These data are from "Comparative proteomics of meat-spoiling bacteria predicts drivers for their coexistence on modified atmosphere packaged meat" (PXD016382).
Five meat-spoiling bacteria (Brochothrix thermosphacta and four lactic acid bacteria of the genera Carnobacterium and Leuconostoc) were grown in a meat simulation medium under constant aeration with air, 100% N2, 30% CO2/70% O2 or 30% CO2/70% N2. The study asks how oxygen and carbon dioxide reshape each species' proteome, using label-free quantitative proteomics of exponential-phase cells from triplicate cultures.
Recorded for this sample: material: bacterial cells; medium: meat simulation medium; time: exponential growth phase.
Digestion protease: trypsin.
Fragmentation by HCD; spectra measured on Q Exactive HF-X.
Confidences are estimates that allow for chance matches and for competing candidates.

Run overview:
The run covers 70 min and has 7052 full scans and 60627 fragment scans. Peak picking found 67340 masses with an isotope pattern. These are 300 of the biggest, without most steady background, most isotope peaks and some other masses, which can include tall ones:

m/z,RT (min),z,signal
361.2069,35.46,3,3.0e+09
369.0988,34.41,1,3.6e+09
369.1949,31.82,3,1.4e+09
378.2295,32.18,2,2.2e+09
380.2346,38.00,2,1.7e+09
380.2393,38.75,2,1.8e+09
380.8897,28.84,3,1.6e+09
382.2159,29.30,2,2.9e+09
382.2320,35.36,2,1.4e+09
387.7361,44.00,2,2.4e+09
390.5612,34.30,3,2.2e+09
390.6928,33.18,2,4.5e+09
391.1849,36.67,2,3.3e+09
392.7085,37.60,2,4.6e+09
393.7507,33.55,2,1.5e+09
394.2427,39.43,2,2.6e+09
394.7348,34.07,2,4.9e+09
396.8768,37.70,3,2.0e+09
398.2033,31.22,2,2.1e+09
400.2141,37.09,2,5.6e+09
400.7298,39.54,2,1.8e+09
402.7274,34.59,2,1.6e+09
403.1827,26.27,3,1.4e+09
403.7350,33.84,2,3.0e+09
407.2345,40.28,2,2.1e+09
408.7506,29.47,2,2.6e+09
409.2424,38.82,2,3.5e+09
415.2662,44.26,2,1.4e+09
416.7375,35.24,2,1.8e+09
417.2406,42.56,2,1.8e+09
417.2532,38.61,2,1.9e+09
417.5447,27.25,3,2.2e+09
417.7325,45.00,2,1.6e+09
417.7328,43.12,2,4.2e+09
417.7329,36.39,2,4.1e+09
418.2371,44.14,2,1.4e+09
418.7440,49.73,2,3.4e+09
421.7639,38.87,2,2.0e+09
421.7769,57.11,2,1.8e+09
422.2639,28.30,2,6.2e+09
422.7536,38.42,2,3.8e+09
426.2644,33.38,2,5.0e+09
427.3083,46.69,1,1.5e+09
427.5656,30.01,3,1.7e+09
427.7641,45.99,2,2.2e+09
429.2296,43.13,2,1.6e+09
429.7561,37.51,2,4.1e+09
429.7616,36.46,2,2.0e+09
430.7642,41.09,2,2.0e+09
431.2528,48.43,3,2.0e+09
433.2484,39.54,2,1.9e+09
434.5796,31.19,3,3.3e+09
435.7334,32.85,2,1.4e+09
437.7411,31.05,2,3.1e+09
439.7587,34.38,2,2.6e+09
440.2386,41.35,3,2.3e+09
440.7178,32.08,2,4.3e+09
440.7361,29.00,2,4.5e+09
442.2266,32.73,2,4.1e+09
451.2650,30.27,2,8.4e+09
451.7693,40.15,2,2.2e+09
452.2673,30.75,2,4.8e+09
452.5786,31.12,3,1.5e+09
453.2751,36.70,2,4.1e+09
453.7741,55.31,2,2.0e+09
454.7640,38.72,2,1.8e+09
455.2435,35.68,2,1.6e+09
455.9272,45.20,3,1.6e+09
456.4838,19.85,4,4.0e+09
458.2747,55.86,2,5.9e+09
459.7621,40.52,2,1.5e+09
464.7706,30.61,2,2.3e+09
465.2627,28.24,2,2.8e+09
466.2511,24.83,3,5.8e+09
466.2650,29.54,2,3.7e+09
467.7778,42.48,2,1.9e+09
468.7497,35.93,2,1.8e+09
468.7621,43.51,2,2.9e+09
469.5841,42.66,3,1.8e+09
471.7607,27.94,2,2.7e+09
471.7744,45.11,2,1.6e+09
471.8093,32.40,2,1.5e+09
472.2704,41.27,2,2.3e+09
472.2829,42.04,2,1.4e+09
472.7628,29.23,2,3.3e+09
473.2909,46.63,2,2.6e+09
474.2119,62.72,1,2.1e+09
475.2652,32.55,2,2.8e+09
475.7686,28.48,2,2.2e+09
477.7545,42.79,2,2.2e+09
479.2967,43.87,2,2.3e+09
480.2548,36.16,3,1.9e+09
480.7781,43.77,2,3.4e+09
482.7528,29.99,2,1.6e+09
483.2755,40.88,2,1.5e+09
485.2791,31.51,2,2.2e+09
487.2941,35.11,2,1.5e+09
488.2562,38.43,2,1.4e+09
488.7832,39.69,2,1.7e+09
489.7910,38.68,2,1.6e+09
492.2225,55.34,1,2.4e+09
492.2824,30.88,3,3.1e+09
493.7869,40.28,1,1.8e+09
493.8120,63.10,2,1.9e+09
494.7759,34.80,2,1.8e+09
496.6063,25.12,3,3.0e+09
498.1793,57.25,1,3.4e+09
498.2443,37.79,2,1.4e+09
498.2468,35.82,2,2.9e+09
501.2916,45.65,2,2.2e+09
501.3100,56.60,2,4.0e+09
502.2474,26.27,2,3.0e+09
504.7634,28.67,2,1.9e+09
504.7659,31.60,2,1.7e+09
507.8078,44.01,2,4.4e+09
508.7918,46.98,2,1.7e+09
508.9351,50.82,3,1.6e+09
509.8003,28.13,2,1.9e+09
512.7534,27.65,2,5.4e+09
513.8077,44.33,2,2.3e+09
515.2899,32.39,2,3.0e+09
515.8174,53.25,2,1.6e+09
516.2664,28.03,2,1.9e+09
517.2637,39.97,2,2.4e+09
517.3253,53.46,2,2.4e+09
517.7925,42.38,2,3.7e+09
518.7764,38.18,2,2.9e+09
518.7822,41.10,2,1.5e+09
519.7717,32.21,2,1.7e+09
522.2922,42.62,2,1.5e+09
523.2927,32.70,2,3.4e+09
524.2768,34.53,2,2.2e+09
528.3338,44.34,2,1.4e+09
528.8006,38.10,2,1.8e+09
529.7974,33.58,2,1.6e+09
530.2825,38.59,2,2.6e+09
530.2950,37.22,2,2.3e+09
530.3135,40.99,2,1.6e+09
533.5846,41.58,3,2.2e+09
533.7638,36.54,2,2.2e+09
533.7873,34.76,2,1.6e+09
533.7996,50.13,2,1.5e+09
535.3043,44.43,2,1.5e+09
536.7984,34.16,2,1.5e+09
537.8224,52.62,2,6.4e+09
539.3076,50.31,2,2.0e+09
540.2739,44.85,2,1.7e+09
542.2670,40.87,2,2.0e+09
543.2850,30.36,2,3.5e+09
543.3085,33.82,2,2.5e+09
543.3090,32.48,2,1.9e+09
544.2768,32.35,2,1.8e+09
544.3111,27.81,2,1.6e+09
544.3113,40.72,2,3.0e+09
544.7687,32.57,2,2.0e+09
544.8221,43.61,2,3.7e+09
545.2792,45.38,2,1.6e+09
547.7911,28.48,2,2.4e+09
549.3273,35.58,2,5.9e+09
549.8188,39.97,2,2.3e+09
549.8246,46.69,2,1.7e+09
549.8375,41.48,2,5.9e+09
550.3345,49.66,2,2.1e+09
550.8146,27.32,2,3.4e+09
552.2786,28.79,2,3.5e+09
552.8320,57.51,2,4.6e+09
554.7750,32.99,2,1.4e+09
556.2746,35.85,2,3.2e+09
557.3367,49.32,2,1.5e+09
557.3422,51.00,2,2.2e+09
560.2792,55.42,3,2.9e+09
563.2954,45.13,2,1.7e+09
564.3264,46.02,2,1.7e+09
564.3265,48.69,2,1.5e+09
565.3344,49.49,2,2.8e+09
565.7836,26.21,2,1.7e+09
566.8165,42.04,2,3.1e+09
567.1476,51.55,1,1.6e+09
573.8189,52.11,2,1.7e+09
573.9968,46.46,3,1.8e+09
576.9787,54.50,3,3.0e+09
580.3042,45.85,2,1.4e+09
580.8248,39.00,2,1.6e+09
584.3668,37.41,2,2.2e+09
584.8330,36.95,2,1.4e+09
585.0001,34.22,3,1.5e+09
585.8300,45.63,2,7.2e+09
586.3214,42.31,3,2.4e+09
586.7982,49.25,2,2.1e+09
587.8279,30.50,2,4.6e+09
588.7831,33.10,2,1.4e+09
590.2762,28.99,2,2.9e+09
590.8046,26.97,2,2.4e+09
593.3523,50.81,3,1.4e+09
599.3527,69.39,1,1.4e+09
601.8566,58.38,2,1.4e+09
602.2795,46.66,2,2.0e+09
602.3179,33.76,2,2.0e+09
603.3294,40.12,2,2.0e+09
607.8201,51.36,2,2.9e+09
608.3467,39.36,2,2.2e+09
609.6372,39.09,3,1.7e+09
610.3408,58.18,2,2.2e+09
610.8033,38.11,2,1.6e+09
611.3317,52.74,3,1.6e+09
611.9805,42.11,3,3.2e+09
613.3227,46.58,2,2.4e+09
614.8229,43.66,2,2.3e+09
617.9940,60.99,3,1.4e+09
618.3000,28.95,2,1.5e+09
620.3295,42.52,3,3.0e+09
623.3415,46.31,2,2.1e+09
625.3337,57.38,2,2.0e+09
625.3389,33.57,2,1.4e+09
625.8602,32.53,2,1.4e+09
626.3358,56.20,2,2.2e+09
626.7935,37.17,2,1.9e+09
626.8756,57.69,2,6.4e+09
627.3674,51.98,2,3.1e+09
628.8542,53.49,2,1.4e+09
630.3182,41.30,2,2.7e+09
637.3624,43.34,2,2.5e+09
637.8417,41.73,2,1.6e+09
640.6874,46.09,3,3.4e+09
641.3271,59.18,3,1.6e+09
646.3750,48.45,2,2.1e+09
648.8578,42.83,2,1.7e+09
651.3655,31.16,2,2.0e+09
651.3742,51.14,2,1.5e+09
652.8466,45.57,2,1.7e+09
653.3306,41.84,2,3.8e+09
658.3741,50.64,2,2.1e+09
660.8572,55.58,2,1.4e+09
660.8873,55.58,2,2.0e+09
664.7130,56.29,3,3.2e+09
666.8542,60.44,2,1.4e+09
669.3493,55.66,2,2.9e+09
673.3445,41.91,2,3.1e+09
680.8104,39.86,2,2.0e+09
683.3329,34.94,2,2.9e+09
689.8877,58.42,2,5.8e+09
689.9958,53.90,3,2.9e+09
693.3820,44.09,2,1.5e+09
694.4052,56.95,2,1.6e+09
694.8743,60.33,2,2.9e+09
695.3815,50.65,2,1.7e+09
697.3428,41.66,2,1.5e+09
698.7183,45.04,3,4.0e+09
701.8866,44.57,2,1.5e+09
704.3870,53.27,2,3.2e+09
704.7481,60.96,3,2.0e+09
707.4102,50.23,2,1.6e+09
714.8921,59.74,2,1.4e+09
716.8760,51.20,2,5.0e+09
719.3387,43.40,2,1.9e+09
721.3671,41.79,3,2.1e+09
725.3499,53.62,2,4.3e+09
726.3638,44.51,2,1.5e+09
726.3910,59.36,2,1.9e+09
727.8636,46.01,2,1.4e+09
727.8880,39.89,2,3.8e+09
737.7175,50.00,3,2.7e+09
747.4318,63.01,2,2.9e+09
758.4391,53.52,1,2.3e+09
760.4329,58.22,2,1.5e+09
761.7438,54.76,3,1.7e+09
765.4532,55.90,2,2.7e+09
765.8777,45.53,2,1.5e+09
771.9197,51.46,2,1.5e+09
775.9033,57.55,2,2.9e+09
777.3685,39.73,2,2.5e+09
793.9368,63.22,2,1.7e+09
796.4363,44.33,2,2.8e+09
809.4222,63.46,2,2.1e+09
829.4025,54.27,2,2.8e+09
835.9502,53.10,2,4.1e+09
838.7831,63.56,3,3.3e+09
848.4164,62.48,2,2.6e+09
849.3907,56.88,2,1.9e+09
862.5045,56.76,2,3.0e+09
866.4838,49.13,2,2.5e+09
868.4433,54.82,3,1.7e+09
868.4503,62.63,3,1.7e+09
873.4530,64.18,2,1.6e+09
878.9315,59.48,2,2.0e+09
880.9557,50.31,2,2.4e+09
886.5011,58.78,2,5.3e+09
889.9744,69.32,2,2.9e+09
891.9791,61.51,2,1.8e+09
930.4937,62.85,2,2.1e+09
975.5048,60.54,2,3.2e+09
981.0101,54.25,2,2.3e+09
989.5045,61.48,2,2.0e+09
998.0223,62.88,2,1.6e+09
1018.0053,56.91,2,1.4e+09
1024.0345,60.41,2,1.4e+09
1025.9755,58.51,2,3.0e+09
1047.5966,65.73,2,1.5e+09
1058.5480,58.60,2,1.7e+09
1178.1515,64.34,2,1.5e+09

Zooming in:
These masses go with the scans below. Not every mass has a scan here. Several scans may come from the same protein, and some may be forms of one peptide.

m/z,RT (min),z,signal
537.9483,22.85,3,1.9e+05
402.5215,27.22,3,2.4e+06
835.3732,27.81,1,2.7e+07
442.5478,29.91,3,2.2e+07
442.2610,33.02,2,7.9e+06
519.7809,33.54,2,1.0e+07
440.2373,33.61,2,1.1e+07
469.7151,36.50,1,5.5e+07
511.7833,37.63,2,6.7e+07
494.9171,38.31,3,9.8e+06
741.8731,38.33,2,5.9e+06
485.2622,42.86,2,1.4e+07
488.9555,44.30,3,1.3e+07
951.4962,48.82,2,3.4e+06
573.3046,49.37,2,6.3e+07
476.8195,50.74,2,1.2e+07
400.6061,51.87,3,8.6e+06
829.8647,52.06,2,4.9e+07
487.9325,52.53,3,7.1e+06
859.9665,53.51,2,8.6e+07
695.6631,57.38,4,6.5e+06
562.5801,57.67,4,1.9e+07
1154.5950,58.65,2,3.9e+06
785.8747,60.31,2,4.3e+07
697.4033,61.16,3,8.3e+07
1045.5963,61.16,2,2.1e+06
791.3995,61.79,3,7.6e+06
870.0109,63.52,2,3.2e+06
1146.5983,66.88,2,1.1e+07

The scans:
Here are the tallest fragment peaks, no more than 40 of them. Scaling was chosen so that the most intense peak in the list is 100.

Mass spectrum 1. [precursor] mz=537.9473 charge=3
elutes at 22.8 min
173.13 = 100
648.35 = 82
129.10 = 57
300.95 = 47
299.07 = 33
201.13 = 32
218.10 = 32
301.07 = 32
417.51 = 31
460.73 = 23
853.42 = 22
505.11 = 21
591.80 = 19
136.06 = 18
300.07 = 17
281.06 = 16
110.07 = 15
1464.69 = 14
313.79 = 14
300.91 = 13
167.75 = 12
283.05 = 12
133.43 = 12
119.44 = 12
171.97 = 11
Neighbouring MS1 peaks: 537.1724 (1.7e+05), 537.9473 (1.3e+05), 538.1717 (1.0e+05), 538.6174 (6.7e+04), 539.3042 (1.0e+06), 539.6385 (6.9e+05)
Proposed peptide: unknown

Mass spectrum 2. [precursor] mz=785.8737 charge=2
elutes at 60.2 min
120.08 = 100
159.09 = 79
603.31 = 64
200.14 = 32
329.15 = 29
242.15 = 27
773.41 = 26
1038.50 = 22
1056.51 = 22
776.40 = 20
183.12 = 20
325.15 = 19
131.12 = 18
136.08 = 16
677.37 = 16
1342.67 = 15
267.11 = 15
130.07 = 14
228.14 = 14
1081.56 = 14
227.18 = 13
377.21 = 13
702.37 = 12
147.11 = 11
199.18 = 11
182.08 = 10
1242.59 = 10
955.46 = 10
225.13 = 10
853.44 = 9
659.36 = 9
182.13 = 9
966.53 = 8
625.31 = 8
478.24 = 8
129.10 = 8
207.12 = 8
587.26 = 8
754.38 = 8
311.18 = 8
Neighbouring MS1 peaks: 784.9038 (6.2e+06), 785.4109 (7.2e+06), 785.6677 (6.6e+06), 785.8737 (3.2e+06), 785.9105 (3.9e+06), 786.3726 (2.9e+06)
Proposed peptide: HEPVTIYDTWFY (prob. 99%)
Source protein: NH(3)-dependent NAD(+) synthetase (nadE, A0AB35FZU7)
Fragment annotation: 120.08 imm F; 136.08 imm Y; 159.09 imm W; 182.08 y1; 267.11 b2; 329.15 y2; 478.24 b8++; 659.36 b6-H2O; 677.37 b6; 955.46 b8; 1038.50 b9-H2O; 1056.51 b9; 1242.59 b10

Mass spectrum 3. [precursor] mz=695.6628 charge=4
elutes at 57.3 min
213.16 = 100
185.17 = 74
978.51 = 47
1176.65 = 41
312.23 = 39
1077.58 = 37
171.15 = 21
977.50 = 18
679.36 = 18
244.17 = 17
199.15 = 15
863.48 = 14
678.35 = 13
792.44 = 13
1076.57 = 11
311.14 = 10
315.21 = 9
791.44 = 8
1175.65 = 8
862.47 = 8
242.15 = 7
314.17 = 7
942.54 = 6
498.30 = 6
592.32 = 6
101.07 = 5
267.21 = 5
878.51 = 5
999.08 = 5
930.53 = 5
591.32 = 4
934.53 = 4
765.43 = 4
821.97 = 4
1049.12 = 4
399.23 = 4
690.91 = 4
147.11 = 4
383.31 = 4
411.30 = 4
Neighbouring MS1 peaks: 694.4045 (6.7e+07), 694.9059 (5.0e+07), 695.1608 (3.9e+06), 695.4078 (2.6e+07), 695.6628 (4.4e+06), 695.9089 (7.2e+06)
Proposed peptide: QAQILQVIQLLNNDKKPTGTVQLSK selected as M+2 (prob. 85%); alternatively something unlisted (prob. 15%)
Source protein: tRNA(Ile)-lysidine synthase (tilS, A0AB35G1N2)
Fragment annotation: 101.07 a1; 147.11 y1; 311.14 b3-NH3; 765.43 y14++; 821.97 y15++; 878.51 y16++; 930.53 y9; 942.54 y17++; 999.08 y18++

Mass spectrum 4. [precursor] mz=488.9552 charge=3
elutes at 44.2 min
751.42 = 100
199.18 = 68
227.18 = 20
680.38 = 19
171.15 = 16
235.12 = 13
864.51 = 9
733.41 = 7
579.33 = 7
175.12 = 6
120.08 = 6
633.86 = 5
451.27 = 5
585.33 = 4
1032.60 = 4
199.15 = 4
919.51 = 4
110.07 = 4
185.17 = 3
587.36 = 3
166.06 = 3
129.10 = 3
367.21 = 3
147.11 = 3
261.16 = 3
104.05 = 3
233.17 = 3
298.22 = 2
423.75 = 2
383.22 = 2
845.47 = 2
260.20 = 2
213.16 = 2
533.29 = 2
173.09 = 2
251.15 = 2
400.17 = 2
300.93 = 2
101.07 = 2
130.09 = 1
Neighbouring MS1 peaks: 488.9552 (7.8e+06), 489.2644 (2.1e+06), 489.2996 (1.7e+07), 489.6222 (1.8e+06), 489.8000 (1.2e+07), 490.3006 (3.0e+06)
Proposed peptide: VVPHINAFAQQIK (prob. 99%)
Source protein: tRNA(Ile)-lysidine synthase (tilS, A0AB35G1N2)
Fragment annotation: 101.07 imm Q; 110.07 imm H; 120.08 imm F; 129.10 y1-H2O; 130.09 y1-NH3; 147.11 y1; 171.15 a2; 199.15 b2; 260.20 y2; 585.33 y10++; 587.36 y5; 633.86 y11++; 919.51 y8; 1032.60 y9
Looks chimeric with: LIATQYLR (2+), giving 175.12 y1; 227.18 b2; 298.22 b3; 451.27 y3; 579.33 y4; 680.38 y5; 751.42 y6; 864.51 y7

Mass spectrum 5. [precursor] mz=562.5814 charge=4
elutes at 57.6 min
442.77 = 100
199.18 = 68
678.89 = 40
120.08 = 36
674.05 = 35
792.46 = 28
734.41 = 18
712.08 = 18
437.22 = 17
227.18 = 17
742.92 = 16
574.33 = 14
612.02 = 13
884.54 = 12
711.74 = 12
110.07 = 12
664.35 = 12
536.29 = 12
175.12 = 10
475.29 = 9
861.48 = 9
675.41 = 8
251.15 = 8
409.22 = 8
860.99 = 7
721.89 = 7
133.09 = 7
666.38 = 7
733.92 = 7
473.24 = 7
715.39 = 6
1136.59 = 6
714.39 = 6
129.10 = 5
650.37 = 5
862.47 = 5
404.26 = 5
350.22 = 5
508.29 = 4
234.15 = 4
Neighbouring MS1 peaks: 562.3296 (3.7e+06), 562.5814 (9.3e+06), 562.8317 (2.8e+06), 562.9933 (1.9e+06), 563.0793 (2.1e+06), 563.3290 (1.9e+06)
Proposed peptide: IIADLHVQPFIDPLTEIRR selected as M+1 (prob. 99%)
Source protein: NH(3)-dependent NAD(+) synthetase (nadE, A0AB35FZU7)
Fragment annotation: 110.07 imm H; 120.08 imm F; 175.12 y1; 199.18 a2; 227.18 b2; 251.15 LH internal; 350.22 LHV internal; 437.22 ADLH internal; 442.77 y7++; 473.24 PFID internal; 574.33 y14+++; 612.02 y15+++; 650.37 y16+++; 674.05 y17+++; 678.89 y11++; 711.74 y18+++; 712.08 y18+++ isotope; 721.89 b13-NH3++; 733.92 y12-H2O++; 734.41 y12-NH3++; 742.92 y12++; 792.46 y13++; 860.99 y14++; 884.54 y7

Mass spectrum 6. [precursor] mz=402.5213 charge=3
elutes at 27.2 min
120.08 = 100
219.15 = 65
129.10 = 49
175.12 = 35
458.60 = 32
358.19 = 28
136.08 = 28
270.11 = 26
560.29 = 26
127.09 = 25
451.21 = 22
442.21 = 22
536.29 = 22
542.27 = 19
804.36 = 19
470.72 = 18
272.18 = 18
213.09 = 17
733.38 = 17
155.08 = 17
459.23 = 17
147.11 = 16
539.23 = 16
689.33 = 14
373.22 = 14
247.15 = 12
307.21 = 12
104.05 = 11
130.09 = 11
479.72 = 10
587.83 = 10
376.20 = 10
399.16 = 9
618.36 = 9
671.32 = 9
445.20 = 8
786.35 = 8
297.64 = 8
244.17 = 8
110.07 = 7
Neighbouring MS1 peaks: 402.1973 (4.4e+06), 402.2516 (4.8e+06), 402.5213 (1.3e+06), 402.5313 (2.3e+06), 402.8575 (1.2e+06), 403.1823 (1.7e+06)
Proposed peptide: TNHDAMYTPR (prob. 99%)
Source protein: tRNA(Ile)-lysidine synthase (tilS, A0AB35G1N2)
Fragment annotation: 104.05 imm M; 110.07 imm H; 136.08 imm Y; 175.12 y1; 272.18 y2; 373.22 y3; 536.29 y4; 539.23 b5

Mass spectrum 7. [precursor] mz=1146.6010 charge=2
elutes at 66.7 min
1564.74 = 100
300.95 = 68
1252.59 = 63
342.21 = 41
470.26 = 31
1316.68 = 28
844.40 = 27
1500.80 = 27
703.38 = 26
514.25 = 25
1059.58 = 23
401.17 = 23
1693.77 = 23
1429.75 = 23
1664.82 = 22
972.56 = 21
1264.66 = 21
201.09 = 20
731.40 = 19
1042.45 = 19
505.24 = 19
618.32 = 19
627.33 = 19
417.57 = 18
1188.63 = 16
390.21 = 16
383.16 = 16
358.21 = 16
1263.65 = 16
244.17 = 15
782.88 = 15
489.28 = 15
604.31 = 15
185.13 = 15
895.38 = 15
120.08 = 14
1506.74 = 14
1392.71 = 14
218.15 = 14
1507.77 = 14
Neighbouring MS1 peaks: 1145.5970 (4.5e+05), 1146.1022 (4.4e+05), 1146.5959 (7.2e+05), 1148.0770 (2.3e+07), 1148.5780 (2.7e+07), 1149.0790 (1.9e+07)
Proposed peptide: SATDAMTLALQESGLVVNDLSR selected as M+1 (prob. 90%)
Source protein: NH(3)-dependent NAD(+) synthetase (nadE, A0AB35FZU7)
Fragment annotation: 358.21 y3-NH3; 604.31 y5; 703.38 y6; 844.40 b9-H2O; 972.56 y9; 1059.58 y10; 1188.63 y11; 1316.68 y12; 1429.75 y13; 1500.80 y14

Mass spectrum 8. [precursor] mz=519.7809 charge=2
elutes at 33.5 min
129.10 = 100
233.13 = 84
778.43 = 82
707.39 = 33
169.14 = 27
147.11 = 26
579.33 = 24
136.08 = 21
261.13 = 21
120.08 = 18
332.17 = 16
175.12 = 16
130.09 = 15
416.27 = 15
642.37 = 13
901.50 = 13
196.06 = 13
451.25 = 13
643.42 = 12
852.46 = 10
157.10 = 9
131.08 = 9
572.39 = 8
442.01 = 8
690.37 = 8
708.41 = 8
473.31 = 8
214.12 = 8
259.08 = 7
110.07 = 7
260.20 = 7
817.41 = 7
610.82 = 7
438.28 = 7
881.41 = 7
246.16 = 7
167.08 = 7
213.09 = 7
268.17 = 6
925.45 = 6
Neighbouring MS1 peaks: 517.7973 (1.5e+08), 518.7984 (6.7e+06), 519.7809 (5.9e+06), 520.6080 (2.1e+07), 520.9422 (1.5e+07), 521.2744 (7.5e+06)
Proposed peptide: M[Oxidation]IAQYAVAR (prob. 99%)
Source protein: NH(3)-dependent NAD(+) synthetase (nadE, A0AB35FZU7)
Fragment annotation: 136.08 imm Y; 175.12 y1; 233.13 a2; 246.16 y2; 261.13 b2; 268.17 b3-CH4SO; 332.17 b3; 416.27 y4; 579.33 y5; 690.37 y6-NH3; 707.39 y6; 778.43 y7

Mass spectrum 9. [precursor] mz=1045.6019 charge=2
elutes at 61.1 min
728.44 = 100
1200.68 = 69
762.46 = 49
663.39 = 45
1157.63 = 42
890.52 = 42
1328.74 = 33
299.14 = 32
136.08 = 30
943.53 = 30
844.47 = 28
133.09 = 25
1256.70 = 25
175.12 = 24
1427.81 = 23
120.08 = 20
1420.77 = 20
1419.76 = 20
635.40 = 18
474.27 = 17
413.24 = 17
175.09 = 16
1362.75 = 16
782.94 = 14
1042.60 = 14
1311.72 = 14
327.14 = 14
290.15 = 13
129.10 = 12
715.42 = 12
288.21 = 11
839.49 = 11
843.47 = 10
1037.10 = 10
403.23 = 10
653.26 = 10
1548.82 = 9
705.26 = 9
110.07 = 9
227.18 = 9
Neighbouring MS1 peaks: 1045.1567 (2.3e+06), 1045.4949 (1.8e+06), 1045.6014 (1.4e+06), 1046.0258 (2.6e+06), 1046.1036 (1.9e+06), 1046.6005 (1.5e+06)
Proposed peptide: IIADLHVQPFIDPLTEIR (prob. 99%)
Source protein: NH(3)-dependent NAD(+) synthetase (nadE, A0AB35FZU7)
Fragment annotation: 110.07 imm H; 120.08 imm F; 175.12 y1; 227.18 b2; 288.21 y2; 413.24 b4; 635.40 a6; 663.39 b6; 728.44 y6; 762.46 b7; 782.94 y13++; 839.49 y14++; 843.47 y7; 890.52 b8; 1200.68 y10; 1311.72 y11-NH3; 1328.74 y11; 1362.75 b12; 1427.81 y12

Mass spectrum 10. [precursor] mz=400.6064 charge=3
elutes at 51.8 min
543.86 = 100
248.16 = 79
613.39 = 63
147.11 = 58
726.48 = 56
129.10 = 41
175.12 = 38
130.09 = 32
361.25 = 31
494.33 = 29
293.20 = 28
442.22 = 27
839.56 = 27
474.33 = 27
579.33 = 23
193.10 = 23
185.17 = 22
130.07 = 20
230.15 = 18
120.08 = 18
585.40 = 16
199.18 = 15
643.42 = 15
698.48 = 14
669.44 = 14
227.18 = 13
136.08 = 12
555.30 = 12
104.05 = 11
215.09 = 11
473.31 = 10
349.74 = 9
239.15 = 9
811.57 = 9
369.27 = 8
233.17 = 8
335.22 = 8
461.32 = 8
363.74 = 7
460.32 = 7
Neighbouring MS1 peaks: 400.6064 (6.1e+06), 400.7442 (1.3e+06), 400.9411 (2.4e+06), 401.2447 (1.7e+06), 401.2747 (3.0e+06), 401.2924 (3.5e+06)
Proposed peptide: IVRPFLLITK (prob. 99%)
Source protein: tRNA(Ile)-lysidine synthase (tilS, A0AB35G1N2)
Fragment annotation: 120.08 imm F; 129.10 y1-H2O; 130.09 y1-NH3; 147.11 y1; 185.17 a2; 199.18 LL-CO internal; 227.18 LL internal; 230.15 y2-H2O; 248.16 y2; 361.25 y3; 363.74 b6++; 369.27 b3; 474.33 y4; 494.33 y8++; 543.86 y9++; 585.40 a5; 613.39 b5; 698.48 a6; 726.48 b6; 811.57 a7; 839.56 b7

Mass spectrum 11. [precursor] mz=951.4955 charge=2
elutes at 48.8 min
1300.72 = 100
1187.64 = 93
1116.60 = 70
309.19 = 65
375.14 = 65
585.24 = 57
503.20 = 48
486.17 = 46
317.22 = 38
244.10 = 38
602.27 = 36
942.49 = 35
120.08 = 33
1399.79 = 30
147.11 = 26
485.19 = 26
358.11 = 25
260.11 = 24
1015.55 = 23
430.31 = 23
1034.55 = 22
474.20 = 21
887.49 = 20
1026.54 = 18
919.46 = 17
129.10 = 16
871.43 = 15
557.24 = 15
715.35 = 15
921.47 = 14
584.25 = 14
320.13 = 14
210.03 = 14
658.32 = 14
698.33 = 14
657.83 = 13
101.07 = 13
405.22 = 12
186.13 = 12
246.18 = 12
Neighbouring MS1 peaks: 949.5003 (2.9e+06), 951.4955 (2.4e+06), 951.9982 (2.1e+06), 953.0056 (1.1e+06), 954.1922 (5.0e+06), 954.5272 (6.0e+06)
Proposed peptide: QDMQVLATQNDEVIAVK (prob. 99%)
Source protein: tRNA(Ile)-lysidine synthase (tilS, A0AB35G1N2)
Fragment annotation: 101.07 a1; 129.10 y1-H2O; 147.11 y1; 244.10 b2; 246.18 y2; 260.11 MQ internal; 317.22 y3; 358.11 b3-NH3; 375.14 b3; 430.31 y4; 474.20 DMQV internal; 485.19 b4-H2O; 486.17 b4-NH3; 503.20 b4; 584.25 b5-H2O; 585.24 b5-NH3; 602.27 b5; 698.33 b6-NH3; 715.35 b6; 887.49 y8; 942.49 p-H2O++; 1015.55 y9; 1116.60 y10; 1187.64 y11; 1300.72 y12; 1399.79 y13

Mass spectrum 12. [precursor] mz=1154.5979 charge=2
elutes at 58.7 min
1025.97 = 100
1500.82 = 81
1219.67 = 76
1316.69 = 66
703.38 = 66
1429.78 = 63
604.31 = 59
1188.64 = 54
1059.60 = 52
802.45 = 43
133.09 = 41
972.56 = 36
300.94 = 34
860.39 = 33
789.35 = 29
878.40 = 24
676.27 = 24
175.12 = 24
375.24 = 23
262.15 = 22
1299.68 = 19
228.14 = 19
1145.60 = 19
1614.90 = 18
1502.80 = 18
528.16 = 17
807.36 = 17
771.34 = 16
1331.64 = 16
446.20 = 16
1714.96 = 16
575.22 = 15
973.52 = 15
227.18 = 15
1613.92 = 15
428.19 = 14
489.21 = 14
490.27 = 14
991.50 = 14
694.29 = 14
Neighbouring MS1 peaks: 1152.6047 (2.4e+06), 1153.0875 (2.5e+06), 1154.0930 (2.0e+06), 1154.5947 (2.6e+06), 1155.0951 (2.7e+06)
Proposed peptide: SATDAM[Oxidation]TLALQESGLVVNDLSR selected as M+1 (prob. 99%)
Source protein: NH(3)-dependent NAD(+) synthetase (nadE, A0AB35FZU7)
Fragment annotation: 175.12 y1; 262.15 y2; 375.24 y3; 428.19 b5-H2O; 446.20 b5; 490.27 y4; 575.22 b6-H2O; 604.31 y5; 676.27 b7-H2O; 694.29 b7; 703.38 y6; 789.35 b8-H2O; 802.45 y7; 807.36 b8; 860.39 b9-H2O; 878.40 b9; 972.56 y9; 991.50 b10; 1059.60 y10; 1145.60 p-NH3++; 1188.64 y11; 1299.68 y12-NH3; 1316.69 y12; 1429.78 y13; 1500.82 y14; 1613.92 y15; 1714.96 y16

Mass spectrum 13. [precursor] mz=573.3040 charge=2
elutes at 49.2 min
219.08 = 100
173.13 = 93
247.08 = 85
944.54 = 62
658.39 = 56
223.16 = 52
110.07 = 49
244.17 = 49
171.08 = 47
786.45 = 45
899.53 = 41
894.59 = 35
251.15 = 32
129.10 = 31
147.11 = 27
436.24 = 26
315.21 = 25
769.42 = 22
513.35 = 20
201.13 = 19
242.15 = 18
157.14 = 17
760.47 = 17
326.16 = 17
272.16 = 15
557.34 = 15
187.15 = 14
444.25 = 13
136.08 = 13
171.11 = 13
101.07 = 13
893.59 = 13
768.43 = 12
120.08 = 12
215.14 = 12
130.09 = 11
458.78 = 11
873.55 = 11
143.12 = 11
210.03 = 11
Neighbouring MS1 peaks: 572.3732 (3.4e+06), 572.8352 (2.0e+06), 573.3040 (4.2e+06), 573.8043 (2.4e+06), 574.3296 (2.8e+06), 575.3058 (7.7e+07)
Proposed peptide: DMLQTLEAPK (prob. 99%)
Source protein: NH(3)-dependent NAD(+) synthetase (nadE, A0AB35FZU7)
Fragment annotation: 101.07 imm Q; 129.10 y1-H2O; 130.09 y1-NH3; 147.11 y1; 187.15 TL-CO internal; 215.14 TL internal; 219.08 a2; 242.15 LQ internal; 244.17 y2; 247.08 b2; 315.21 y3; 444.25 y4; 557.34 y5; 658.39 y6; 768.43 y7-H2O; 769.42 y7-NH3; 786.45 y7; 899.53 y8

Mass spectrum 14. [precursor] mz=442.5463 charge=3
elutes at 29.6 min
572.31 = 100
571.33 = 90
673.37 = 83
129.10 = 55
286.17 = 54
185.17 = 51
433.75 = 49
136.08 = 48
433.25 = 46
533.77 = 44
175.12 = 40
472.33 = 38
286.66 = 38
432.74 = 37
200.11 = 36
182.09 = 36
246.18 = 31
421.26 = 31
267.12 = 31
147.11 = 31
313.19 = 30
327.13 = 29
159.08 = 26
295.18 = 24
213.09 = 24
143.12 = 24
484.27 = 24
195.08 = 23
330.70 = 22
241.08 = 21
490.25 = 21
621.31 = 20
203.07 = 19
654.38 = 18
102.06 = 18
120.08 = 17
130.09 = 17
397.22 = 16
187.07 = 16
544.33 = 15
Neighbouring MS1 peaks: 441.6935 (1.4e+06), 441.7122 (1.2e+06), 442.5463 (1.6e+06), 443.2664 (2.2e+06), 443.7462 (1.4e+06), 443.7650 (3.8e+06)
Proposed peptide: EESDADEKFVR selected as M+1 (prob. 99%)
Source protein: tRNA(Ile)-lysidine synthase (tilS, A0AB35G1N2)
Fragment annotation: 102.06 a1; 120.08 imm F; 175.12 y1; 241.08 b2-H2O; 330.70 y5-H2O++; 397.22 y6++; 421.26 y3; 432.74 y7++; 490.25 y8++; 533.77 y9++

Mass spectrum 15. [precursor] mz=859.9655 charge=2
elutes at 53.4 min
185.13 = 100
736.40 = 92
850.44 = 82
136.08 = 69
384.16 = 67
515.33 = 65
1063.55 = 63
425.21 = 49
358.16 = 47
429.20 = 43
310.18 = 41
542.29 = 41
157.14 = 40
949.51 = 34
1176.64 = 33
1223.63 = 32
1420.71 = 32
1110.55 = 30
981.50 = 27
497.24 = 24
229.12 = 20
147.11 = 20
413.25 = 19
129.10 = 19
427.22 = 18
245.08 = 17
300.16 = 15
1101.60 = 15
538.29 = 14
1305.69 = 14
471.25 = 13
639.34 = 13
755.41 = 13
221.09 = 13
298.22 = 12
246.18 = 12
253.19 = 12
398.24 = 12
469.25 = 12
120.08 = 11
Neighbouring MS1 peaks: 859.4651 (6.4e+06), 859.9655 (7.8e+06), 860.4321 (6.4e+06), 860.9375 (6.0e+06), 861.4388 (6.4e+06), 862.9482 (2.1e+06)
Proposed peptide: IAIDELNVNPTIDYK selected as M+1 (prob. 99%)
Source protein: NH(3)-dependent NAD(+) synthetase (nadE, A0AB35FZU7)
Fragment annotation: 129.10 y1-H2O; 136.08 imm Y; 147.11 y1; 157.14 a2; 185.13 b2; 229.12 ID internal; 245.08 DE internal; 298.22 b3; 300.16 AID internal; 310.18 y2; 358.16 IDE internal; 413.25 b4; 425.21 y3; 427.22 PTID internal; 429.20 AIDE internal; 471.25 IDEL internal; 538.29 y4; 542.29 b5; 639.34 y5; 736.40 y6; 850.44 y7; 949.51 y8; 1063.55 y9; 1176.64 y10; 1305.69 y11; 1420.71 y12

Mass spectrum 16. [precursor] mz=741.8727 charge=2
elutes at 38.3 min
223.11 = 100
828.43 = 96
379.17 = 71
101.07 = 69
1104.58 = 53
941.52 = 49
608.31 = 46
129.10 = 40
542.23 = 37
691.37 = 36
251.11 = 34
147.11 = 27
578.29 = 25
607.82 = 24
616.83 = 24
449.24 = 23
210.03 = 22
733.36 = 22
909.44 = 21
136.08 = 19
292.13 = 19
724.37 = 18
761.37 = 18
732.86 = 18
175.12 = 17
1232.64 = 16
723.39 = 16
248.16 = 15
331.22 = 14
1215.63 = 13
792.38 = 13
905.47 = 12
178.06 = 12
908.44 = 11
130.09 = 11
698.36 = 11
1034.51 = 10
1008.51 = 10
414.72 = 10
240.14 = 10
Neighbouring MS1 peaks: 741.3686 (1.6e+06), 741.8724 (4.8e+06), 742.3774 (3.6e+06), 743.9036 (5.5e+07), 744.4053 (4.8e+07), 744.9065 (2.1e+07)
Proposed peptide: SYQYIHLENSTK (prob. 99%)
Source protein: tRNA(Ile)-lysidine synthase (tilS, A0AB35G1N2)
Fragment annotation: 101.07 imm Q; 129.10 y1-H2O; 130.09 y1-NH3; 136.08 imm Y; 147.11 y1; 223.11 a2; 248.16 y2; 251.11 b2; 292.13 YQ internal; 379.17 b3; 414.72 y7++; 449.24 y4; 542.23 b4; 578.29 y5; 607.82 y10-H2O++; 608.31 y10-NH3++; 616.83 y10++; 691.37 y6; 698.36 y11++; 732.86 p-H2O++; 733.36 p-NH3++; 792.38 b6; 828.43 y7; 905.47 b7; 941.52 y8; 1034.51 b8; 1104.58 y9; 1232.64 y10

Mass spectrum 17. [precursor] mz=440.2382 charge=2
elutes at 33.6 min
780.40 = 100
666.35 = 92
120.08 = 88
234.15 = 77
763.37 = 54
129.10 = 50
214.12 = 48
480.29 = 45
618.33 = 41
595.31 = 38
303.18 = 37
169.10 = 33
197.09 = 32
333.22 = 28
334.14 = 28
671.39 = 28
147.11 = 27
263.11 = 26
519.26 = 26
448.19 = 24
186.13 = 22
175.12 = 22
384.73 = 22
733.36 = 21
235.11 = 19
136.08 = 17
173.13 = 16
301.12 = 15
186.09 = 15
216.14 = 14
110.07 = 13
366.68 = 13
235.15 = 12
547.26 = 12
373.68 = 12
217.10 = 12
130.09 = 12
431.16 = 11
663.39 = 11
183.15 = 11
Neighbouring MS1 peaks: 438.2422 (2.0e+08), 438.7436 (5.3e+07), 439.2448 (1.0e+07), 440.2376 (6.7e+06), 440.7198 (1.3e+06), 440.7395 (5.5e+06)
Proposed peptide: VNADFVSK (prob. 99%)
Source protein: tRNA(Ile)-lysidine synthase (tilS, A0AB35G1N2)
Fragment annotation: 120.08 imm F; 129.10 y1-H2O; 130.09 y1-NH3; 147.11 y1; 186.09 NA internal; 186.13 a2; 197.09 b2-NH3; 214.12 b2; 216.14 y2-H2O; 234.15 y2; 235.11 DF-CO internal; 263.11 DF internal; 301.12 NAD internal; 333.22 y3; 334.14 ADF internal; 448.19 NADF internal; 480.29 y4; 547.26 b5; 595.31 y5; 666.35 y6; 733.36 b7; 763.37 y7-NH3; 780.40 y7

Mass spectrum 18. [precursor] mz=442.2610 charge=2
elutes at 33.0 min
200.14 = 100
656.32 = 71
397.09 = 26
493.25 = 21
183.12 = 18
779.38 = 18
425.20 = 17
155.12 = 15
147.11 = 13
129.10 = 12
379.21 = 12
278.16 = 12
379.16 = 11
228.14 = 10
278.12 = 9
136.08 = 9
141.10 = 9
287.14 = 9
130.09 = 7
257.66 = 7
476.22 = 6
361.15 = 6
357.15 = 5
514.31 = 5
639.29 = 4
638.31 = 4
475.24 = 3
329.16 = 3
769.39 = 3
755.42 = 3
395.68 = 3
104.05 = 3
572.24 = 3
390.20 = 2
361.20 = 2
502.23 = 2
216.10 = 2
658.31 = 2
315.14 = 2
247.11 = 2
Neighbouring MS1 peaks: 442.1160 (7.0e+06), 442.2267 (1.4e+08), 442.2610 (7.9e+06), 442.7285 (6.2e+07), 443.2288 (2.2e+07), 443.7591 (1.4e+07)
Proposed peptide: not identified

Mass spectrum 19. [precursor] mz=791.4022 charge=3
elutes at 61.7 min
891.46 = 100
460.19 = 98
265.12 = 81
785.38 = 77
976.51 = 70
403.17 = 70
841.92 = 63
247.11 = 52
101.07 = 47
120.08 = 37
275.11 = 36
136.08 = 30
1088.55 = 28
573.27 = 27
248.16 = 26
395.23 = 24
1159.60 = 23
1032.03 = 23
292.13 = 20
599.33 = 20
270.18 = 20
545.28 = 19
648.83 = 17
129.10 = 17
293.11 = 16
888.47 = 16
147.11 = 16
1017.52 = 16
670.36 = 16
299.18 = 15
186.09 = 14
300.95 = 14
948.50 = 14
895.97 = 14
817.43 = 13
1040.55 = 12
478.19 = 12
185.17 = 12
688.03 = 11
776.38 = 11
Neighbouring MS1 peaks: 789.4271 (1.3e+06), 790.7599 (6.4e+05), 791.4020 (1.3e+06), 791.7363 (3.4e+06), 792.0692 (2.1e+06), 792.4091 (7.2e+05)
Proposed peptide: EYQGIVIGTDHAAEAFAGFFTK (prob. 99%)
Source protein: NH(3)-dependent NAD(+) synthetase (nadE, A0AB35FZU7)
Fragment annotation: 101.07 imm Q; 120.08 imm F; 129.10 y1-H2O; 136.08 imm Y; 147.11 y1; 186.09 QG internal; 248.16 y2; 265.12 a2; 270.18 GIV internal; 275.11 b2-H2O; 292.13 YQ internal; 293.11 b2; 299.18 QGI internal; 395.23 y3; 403.17 b3-H2O; 460.19 b4-H2O; 573.27 b5-H2O; 599.33 y5; 648.83 y12++; 670.36 y6; 776.38 y15-H2O++; 785.38 y15++; 817.43 y7; 841.92 y16++; 888.47 y8; 891.46 y17++; 976.51 y19++; 1017.52 y9; 1032.03 y20-NH3++; 1040.55 y20++; 1088.55 y10; 1159.60 y11

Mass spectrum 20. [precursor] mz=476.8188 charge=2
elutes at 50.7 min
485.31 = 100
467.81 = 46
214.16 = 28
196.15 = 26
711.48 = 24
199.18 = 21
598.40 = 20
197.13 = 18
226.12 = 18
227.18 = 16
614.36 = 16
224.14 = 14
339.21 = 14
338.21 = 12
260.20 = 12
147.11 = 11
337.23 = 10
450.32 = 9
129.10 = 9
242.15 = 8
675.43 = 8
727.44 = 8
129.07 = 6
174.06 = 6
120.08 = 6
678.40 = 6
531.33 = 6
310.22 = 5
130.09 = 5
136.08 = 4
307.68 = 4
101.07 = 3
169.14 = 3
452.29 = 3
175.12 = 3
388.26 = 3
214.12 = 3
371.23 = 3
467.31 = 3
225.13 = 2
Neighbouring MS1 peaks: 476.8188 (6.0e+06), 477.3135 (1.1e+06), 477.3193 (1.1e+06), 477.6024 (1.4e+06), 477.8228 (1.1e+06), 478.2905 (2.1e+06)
Proposed peptide: QIIIPQLK (prob. 99%)
Source protein: tRNA(Ile)-lysidine synthase (tilS, A0AB35G1N2)
Fragment annotation: 101.07 a1; 129.10 y1-H2O; 130.09 y1-NH3; 147.11 y1; 199.18 II-CO internal; 214.16 a2; 224.14 b2-H2O; 225.13 b2-NH3; 226.12 PQ internal; 227.18 II internal; 242.15 b2; 260.20 y2; 337.23 b3-H2O; 338.21 b3-NH3; 339.21 IPQ internal; 371.23 y3-NH3; 388.26 y3; 452.29 IIPQ internal; 467.31 y4-H2O; 467.81 p-H2O++; 485.31 y4; 598.40 y5; 675.43 b6-H2O; 711.48 y6

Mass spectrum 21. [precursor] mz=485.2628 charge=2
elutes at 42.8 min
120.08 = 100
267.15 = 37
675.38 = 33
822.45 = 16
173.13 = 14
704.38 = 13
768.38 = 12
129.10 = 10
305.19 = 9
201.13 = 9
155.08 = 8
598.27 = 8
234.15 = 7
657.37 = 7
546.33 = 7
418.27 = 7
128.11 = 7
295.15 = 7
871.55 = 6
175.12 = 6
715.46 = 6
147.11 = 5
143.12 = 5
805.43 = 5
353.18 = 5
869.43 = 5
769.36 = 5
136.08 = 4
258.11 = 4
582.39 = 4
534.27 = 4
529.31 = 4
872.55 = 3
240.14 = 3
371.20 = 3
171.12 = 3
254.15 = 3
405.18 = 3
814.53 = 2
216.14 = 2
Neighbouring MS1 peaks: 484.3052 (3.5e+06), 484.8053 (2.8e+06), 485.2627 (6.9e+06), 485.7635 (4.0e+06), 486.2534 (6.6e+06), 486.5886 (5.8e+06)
Proposed peptide: FFEQLASK (prob. 99%)
Source protein: tRNA(Ile)-lysidine synthase (tilS, A0AB35G1N2)
Fragment annotation: 120.08 imm F; 129.10 y1-H2O; 147.11 y1; 201.13 y4-NH3++; 216.14 y2-H2O; 234.15 y2; 258.11 EQ internal; 267.15 a2; 295.15 b2; 305.19 y3; 353.18 EQL-H2O internal; 371.20 EQL internal; 405.18 FEQ internal; 418.27 y4; 529.31 y5-NH3; 546.33 y5; 657.37 y6-H2O; 675.38 y6; 822.45 y7

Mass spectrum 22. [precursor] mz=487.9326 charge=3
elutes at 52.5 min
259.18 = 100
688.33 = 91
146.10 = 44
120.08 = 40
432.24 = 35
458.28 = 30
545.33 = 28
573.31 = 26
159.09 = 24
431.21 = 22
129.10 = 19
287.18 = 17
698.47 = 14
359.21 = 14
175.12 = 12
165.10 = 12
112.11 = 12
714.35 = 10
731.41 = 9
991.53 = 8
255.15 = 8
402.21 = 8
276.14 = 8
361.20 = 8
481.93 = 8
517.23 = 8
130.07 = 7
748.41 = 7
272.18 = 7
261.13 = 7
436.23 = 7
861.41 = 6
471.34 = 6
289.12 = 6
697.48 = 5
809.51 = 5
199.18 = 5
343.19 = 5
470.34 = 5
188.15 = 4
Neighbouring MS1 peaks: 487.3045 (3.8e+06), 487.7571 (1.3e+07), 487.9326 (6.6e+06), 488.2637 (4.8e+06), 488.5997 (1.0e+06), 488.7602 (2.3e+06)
Proposed peptide: QDVKPYWLAWR (prob. 99%)
Source protein: tRNA(Ile)-lysidine synthase (tilS, A0AB35G1N2)
Fragment annotation: 159.09 imm W; 175.12 y1; 343.19 y2-H2O; 361.20 y2; 432.24 y3; 481.93 p-H2O+++; 545.33 y4; 714.35 b6-NH3; 731.41 y5; 991.53 y7

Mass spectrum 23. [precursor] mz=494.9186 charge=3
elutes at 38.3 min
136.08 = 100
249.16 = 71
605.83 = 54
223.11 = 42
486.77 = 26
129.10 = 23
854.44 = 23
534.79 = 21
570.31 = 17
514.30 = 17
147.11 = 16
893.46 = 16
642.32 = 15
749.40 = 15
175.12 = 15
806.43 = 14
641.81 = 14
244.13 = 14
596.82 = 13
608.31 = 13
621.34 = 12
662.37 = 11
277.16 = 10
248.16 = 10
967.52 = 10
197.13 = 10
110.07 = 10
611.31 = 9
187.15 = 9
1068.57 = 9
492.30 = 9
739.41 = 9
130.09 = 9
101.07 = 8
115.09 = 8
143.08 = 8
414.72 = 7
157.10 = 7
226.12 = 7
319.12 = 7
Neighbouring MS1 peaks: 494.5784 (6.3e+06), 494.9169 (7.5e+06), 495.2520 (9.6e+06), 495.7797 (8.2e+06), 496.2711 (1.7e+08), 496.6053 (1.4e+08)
The same neutral mass as scan 16, in a different charge state and at about the same time. Shared peaks include that scan's y1, y2 and y7++.
Proposed peptide: SYQYIHLENSTK (prob. 90%)
Source protein: tRNA(Ile)-lysidine synthase (tilS, A0AB35G1N2)
Fragment annotation: 110.07 imm H; 130.09 y1-NH3; 136.08 imm Y; 147.11 y1; 223.11 a2; 248.16 y2; 414.72 y7++; 608.31 y10-NH3++

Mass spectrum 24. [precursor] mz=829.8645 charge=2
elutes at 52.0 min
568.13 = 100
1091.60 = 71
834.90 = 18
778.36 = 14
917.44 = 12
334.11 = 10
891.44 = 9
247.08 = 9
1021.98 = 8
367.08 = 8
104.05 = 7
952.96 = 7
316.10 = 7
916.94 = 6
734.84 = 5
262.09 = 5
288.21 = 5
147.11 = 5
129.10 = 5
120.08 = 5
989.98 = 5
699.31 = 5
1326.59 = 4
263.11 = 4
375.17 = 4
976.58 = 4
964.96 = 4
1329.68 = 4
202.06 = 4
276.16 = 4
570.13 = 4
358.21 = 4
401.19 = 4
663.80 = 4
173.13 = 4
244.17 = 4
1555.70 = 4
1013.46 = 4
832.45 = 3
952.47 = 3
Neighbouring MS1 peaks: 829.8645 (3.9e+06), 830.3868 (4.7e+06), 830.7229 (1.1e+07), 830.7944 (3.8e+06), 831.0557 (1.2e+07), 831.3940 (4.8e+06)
Proposed peptide: none found

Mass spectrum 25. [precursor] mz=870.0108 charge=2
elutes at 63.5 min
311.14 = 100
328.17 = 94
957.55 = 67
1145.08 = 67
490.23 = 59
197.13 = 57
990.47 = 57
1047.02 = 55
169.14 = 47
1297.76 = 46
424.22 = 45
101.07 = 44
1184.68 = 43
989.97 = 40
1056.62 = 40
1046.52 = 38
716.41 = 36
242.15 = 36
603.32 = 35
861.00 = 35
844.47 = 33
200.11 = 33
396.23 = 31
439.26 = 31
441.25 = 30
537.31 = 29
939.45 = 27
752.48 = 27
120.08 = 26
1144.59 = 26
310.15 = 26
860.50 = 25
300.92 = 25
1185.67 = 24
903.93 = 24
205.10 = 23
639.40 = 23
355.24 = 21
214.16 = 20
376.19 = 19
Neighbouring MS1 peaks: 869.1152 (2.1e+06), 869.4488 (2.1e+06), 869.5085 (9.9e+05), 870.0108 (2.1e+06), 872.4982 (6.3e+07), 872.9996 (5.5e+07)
Proposed peptide: QAQILQVIQLLNNDK selected as M+1 (prob. 99%)
Source protein: tRNA(Ile)-lysidine synthase (tilS, A0AB35G1N2)
Fragment annotation: 101.07 a1; 200.11 b2; 214.16 QI-CO internal; 242.15 QI internal; 310.15 b3-H2O; 311.14 b3-NH3; 328.17 b3; 355.24 QIL internal; 376.19 y3; 424.22 b4-NH3; 441.25 b4; 490.23 y4; 537.31 b5-NH3; 603.32 y5; 716.41 y6; 844.47 y7; 860.50 p-H2O++; 861.00 p-H2O++ isotope; 957.55 y8; 1056.62 y9; 1184.68 y10; 1297.76 y11

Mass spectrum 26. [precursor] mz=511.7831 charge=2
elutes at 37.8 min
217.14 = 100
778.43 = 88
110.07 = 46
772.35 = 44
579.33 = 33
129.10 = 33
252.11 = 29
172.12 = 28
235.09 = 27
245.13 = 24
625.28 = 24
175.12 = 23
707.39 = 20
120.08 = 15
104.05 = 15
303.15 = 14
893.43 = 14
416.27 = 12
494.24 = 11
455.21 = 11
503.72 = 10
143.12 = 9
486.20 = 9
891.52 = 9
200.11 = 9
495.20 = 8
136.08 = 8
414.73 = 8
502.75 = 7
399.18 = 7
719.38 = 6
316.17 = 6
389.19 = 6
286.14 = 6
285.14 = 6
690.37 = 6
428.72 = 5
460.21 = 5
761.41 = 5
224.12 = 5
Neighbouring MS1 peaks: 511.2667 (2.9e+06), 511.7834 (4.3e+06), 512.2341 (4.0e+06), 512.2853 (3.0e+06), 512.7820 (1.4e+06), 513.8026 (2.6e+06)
Relative to scan 8, the neutral mass is about 16.00 Da lighter. Recurring here: scan 8's y1, y4, y5, y6 and y7. Moved by the same mass: scan 8's b2 to 245.13, b3 to 316.17.
Proposed peptide: MIAQYAVAR (prob. 99%)
Source protein: NH(3)-dependent NAD(+) synthetase (nadE, A0AB35FZU7)
Fragment annotation: 104.05 imm M; 136.08 imm Y; 175.12 y1; 200.11 AQ internal; 217.14 a2; 245.13 b2; 316.17 b3; 416.27 y4; 579.33 y5; 690.37 y6-NH3; 707.39 y6; 761.41 y7-NH3; 778.43 y7; 891.52 y8

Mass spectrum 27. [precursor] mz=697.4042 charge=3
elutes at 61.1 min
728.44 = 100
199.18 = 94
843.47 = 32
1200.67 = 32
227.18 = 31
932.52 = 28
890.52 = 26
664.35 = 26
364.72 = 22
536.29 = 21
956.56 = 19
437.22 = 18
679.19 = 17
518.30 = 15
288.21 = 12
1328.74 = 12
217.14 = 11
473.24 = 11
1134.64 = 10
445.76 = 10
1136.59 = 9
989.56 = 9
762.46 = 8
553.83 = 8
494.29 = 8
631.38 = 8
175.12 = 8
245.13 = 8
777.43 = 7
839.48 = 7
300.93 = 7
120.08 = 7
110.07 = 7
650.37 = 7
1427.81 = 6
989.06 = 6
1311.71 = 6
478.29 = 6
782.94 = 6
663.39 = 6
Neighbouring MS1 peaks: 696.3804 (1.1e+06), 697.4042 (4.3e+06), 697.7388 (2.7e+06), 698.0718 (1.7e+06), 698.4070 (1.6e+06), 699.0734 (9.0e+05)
Same neutral mass as scan 9, at another charge and at about the same time. Shared peaks include that scan's y2, y6, y7, y10, y11, y12, y13++ and y14++.
Proposed peptide: IIADLHVQPFIDPLTEIR (prob. 99%)
Source protein: NH(3)-dependent NAD(+) synthetase (nadE, A0AB35FZU7)
Fragment annotation: 110.07 imm H; 120.08 imm F; 175.12 y1; 199.18 a2; 217.14 PF-CO internal; 227.18 b2; 245.13 PF internal; 288.21 y2; 364.72 y6++; 437.22 ADLH internal; 445.76 b8++; 473.24 PFID internal; 478.29 LHVQ internal; 494.29 b9++; 518.30 y4; 631.38 y5; 663.39 b6; 728.44 y6; 762.46 b7; 782.94 y13++; 839.48 y14++; 843.47 y7; 890.52 b8; 932.52 y16++; 956.56 y8; 989.06 y17++; 989.56 y17++ isotope; 1134.64 b10; 1200.67 y10; 1311.71 y11-NH3; 1328.74 y11; 1427.81 y12

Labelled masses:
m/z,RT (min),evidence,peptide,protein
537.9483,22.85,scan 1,unassigned,-
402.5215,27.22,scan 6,TNHDAMYTPR,tilS
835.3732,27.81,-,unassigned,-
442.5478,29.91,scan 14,EESDADEKFVR selected as M+1,tilS
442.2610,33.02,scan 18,unassigned,-
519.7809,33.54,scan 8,M[Oxidation]IAQYAVAR,nadE
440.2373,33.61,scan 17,VNADFVSK,tilS
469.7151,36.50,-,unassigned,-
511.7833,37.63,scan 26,MIAQYAVAR,nadE
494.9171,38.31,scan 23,SYQYIHLENSTK,tilS
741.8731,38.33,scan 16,SYQYIHLENSTK,tilS
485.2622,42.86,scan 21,FFEQLASK,tilS
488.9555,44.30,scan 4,VVPHINAFAQQIK,tilS
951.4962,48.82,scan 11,QDMQVLATQNDEVIAVK,tilS
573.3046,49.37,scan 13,DMLQTLEAPK,nadE
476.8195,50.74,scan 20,QIIIPQLK,tilS
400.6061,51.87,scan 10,IVRPFLLITK,tilS
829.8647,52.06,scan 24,unassigned,-
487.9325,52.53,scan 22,QDVKPYWLAWR,tilS
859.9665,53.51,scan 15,IAIDELNVNPTIDYK selected as M+1,nadE
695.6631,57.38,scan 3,QAQILQVIQLLNNDKKPTGTVQLSK selected as M+2,tilS
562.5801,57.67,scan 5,IIADLHVQPFIDPLTEIRR selected as M+1,nadE
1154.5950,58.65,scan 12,SATDAM[Oxidation]TLALQESGLVVNDLSR selected as M+1,nadE
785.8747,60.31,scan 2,HEPVTIYDTWFY,nadE
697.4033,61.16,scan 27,IIADLHVQPFIDPLTEIR,nadE
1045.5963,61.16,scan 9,IIADLHVQPFIDPLTEIR,nadE
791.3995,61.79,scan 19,EYQGIVIGTDHAAEAFAGFFTK,nadE
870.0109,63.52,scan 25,QAQILQVIQLLNNDK selected as M+1,tilS
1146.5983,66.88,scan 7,SATDAMTLALQESGLVVNDLSR selected as M+1,nadE

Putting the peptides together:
- Scans 2, 5, 7, 8, 9, 12, 13, 15, 19, 26 and 27: 8 peptides of NH(3)-dependent NAD(+) synthetase (nadE, A0AB35FZU7). These scans cover residues 8-26, 63-77, 113-134, 143-173, 194-203 and 263-274 of its 274 residues.
- Scans 3, 4, 6, 10, 11, 14, 16, 17, 20, 21, 22, 23 and 25: 12 peptides of tRNA(Ile)-lysidine synthase (tilS, A0AB35G1N2). These scans cover residues 55-65, 99-106, 148-157, 176-185, 190-197, 203-215, 262-286, 293-304, 390-406 and 413-431 of its 435 residues.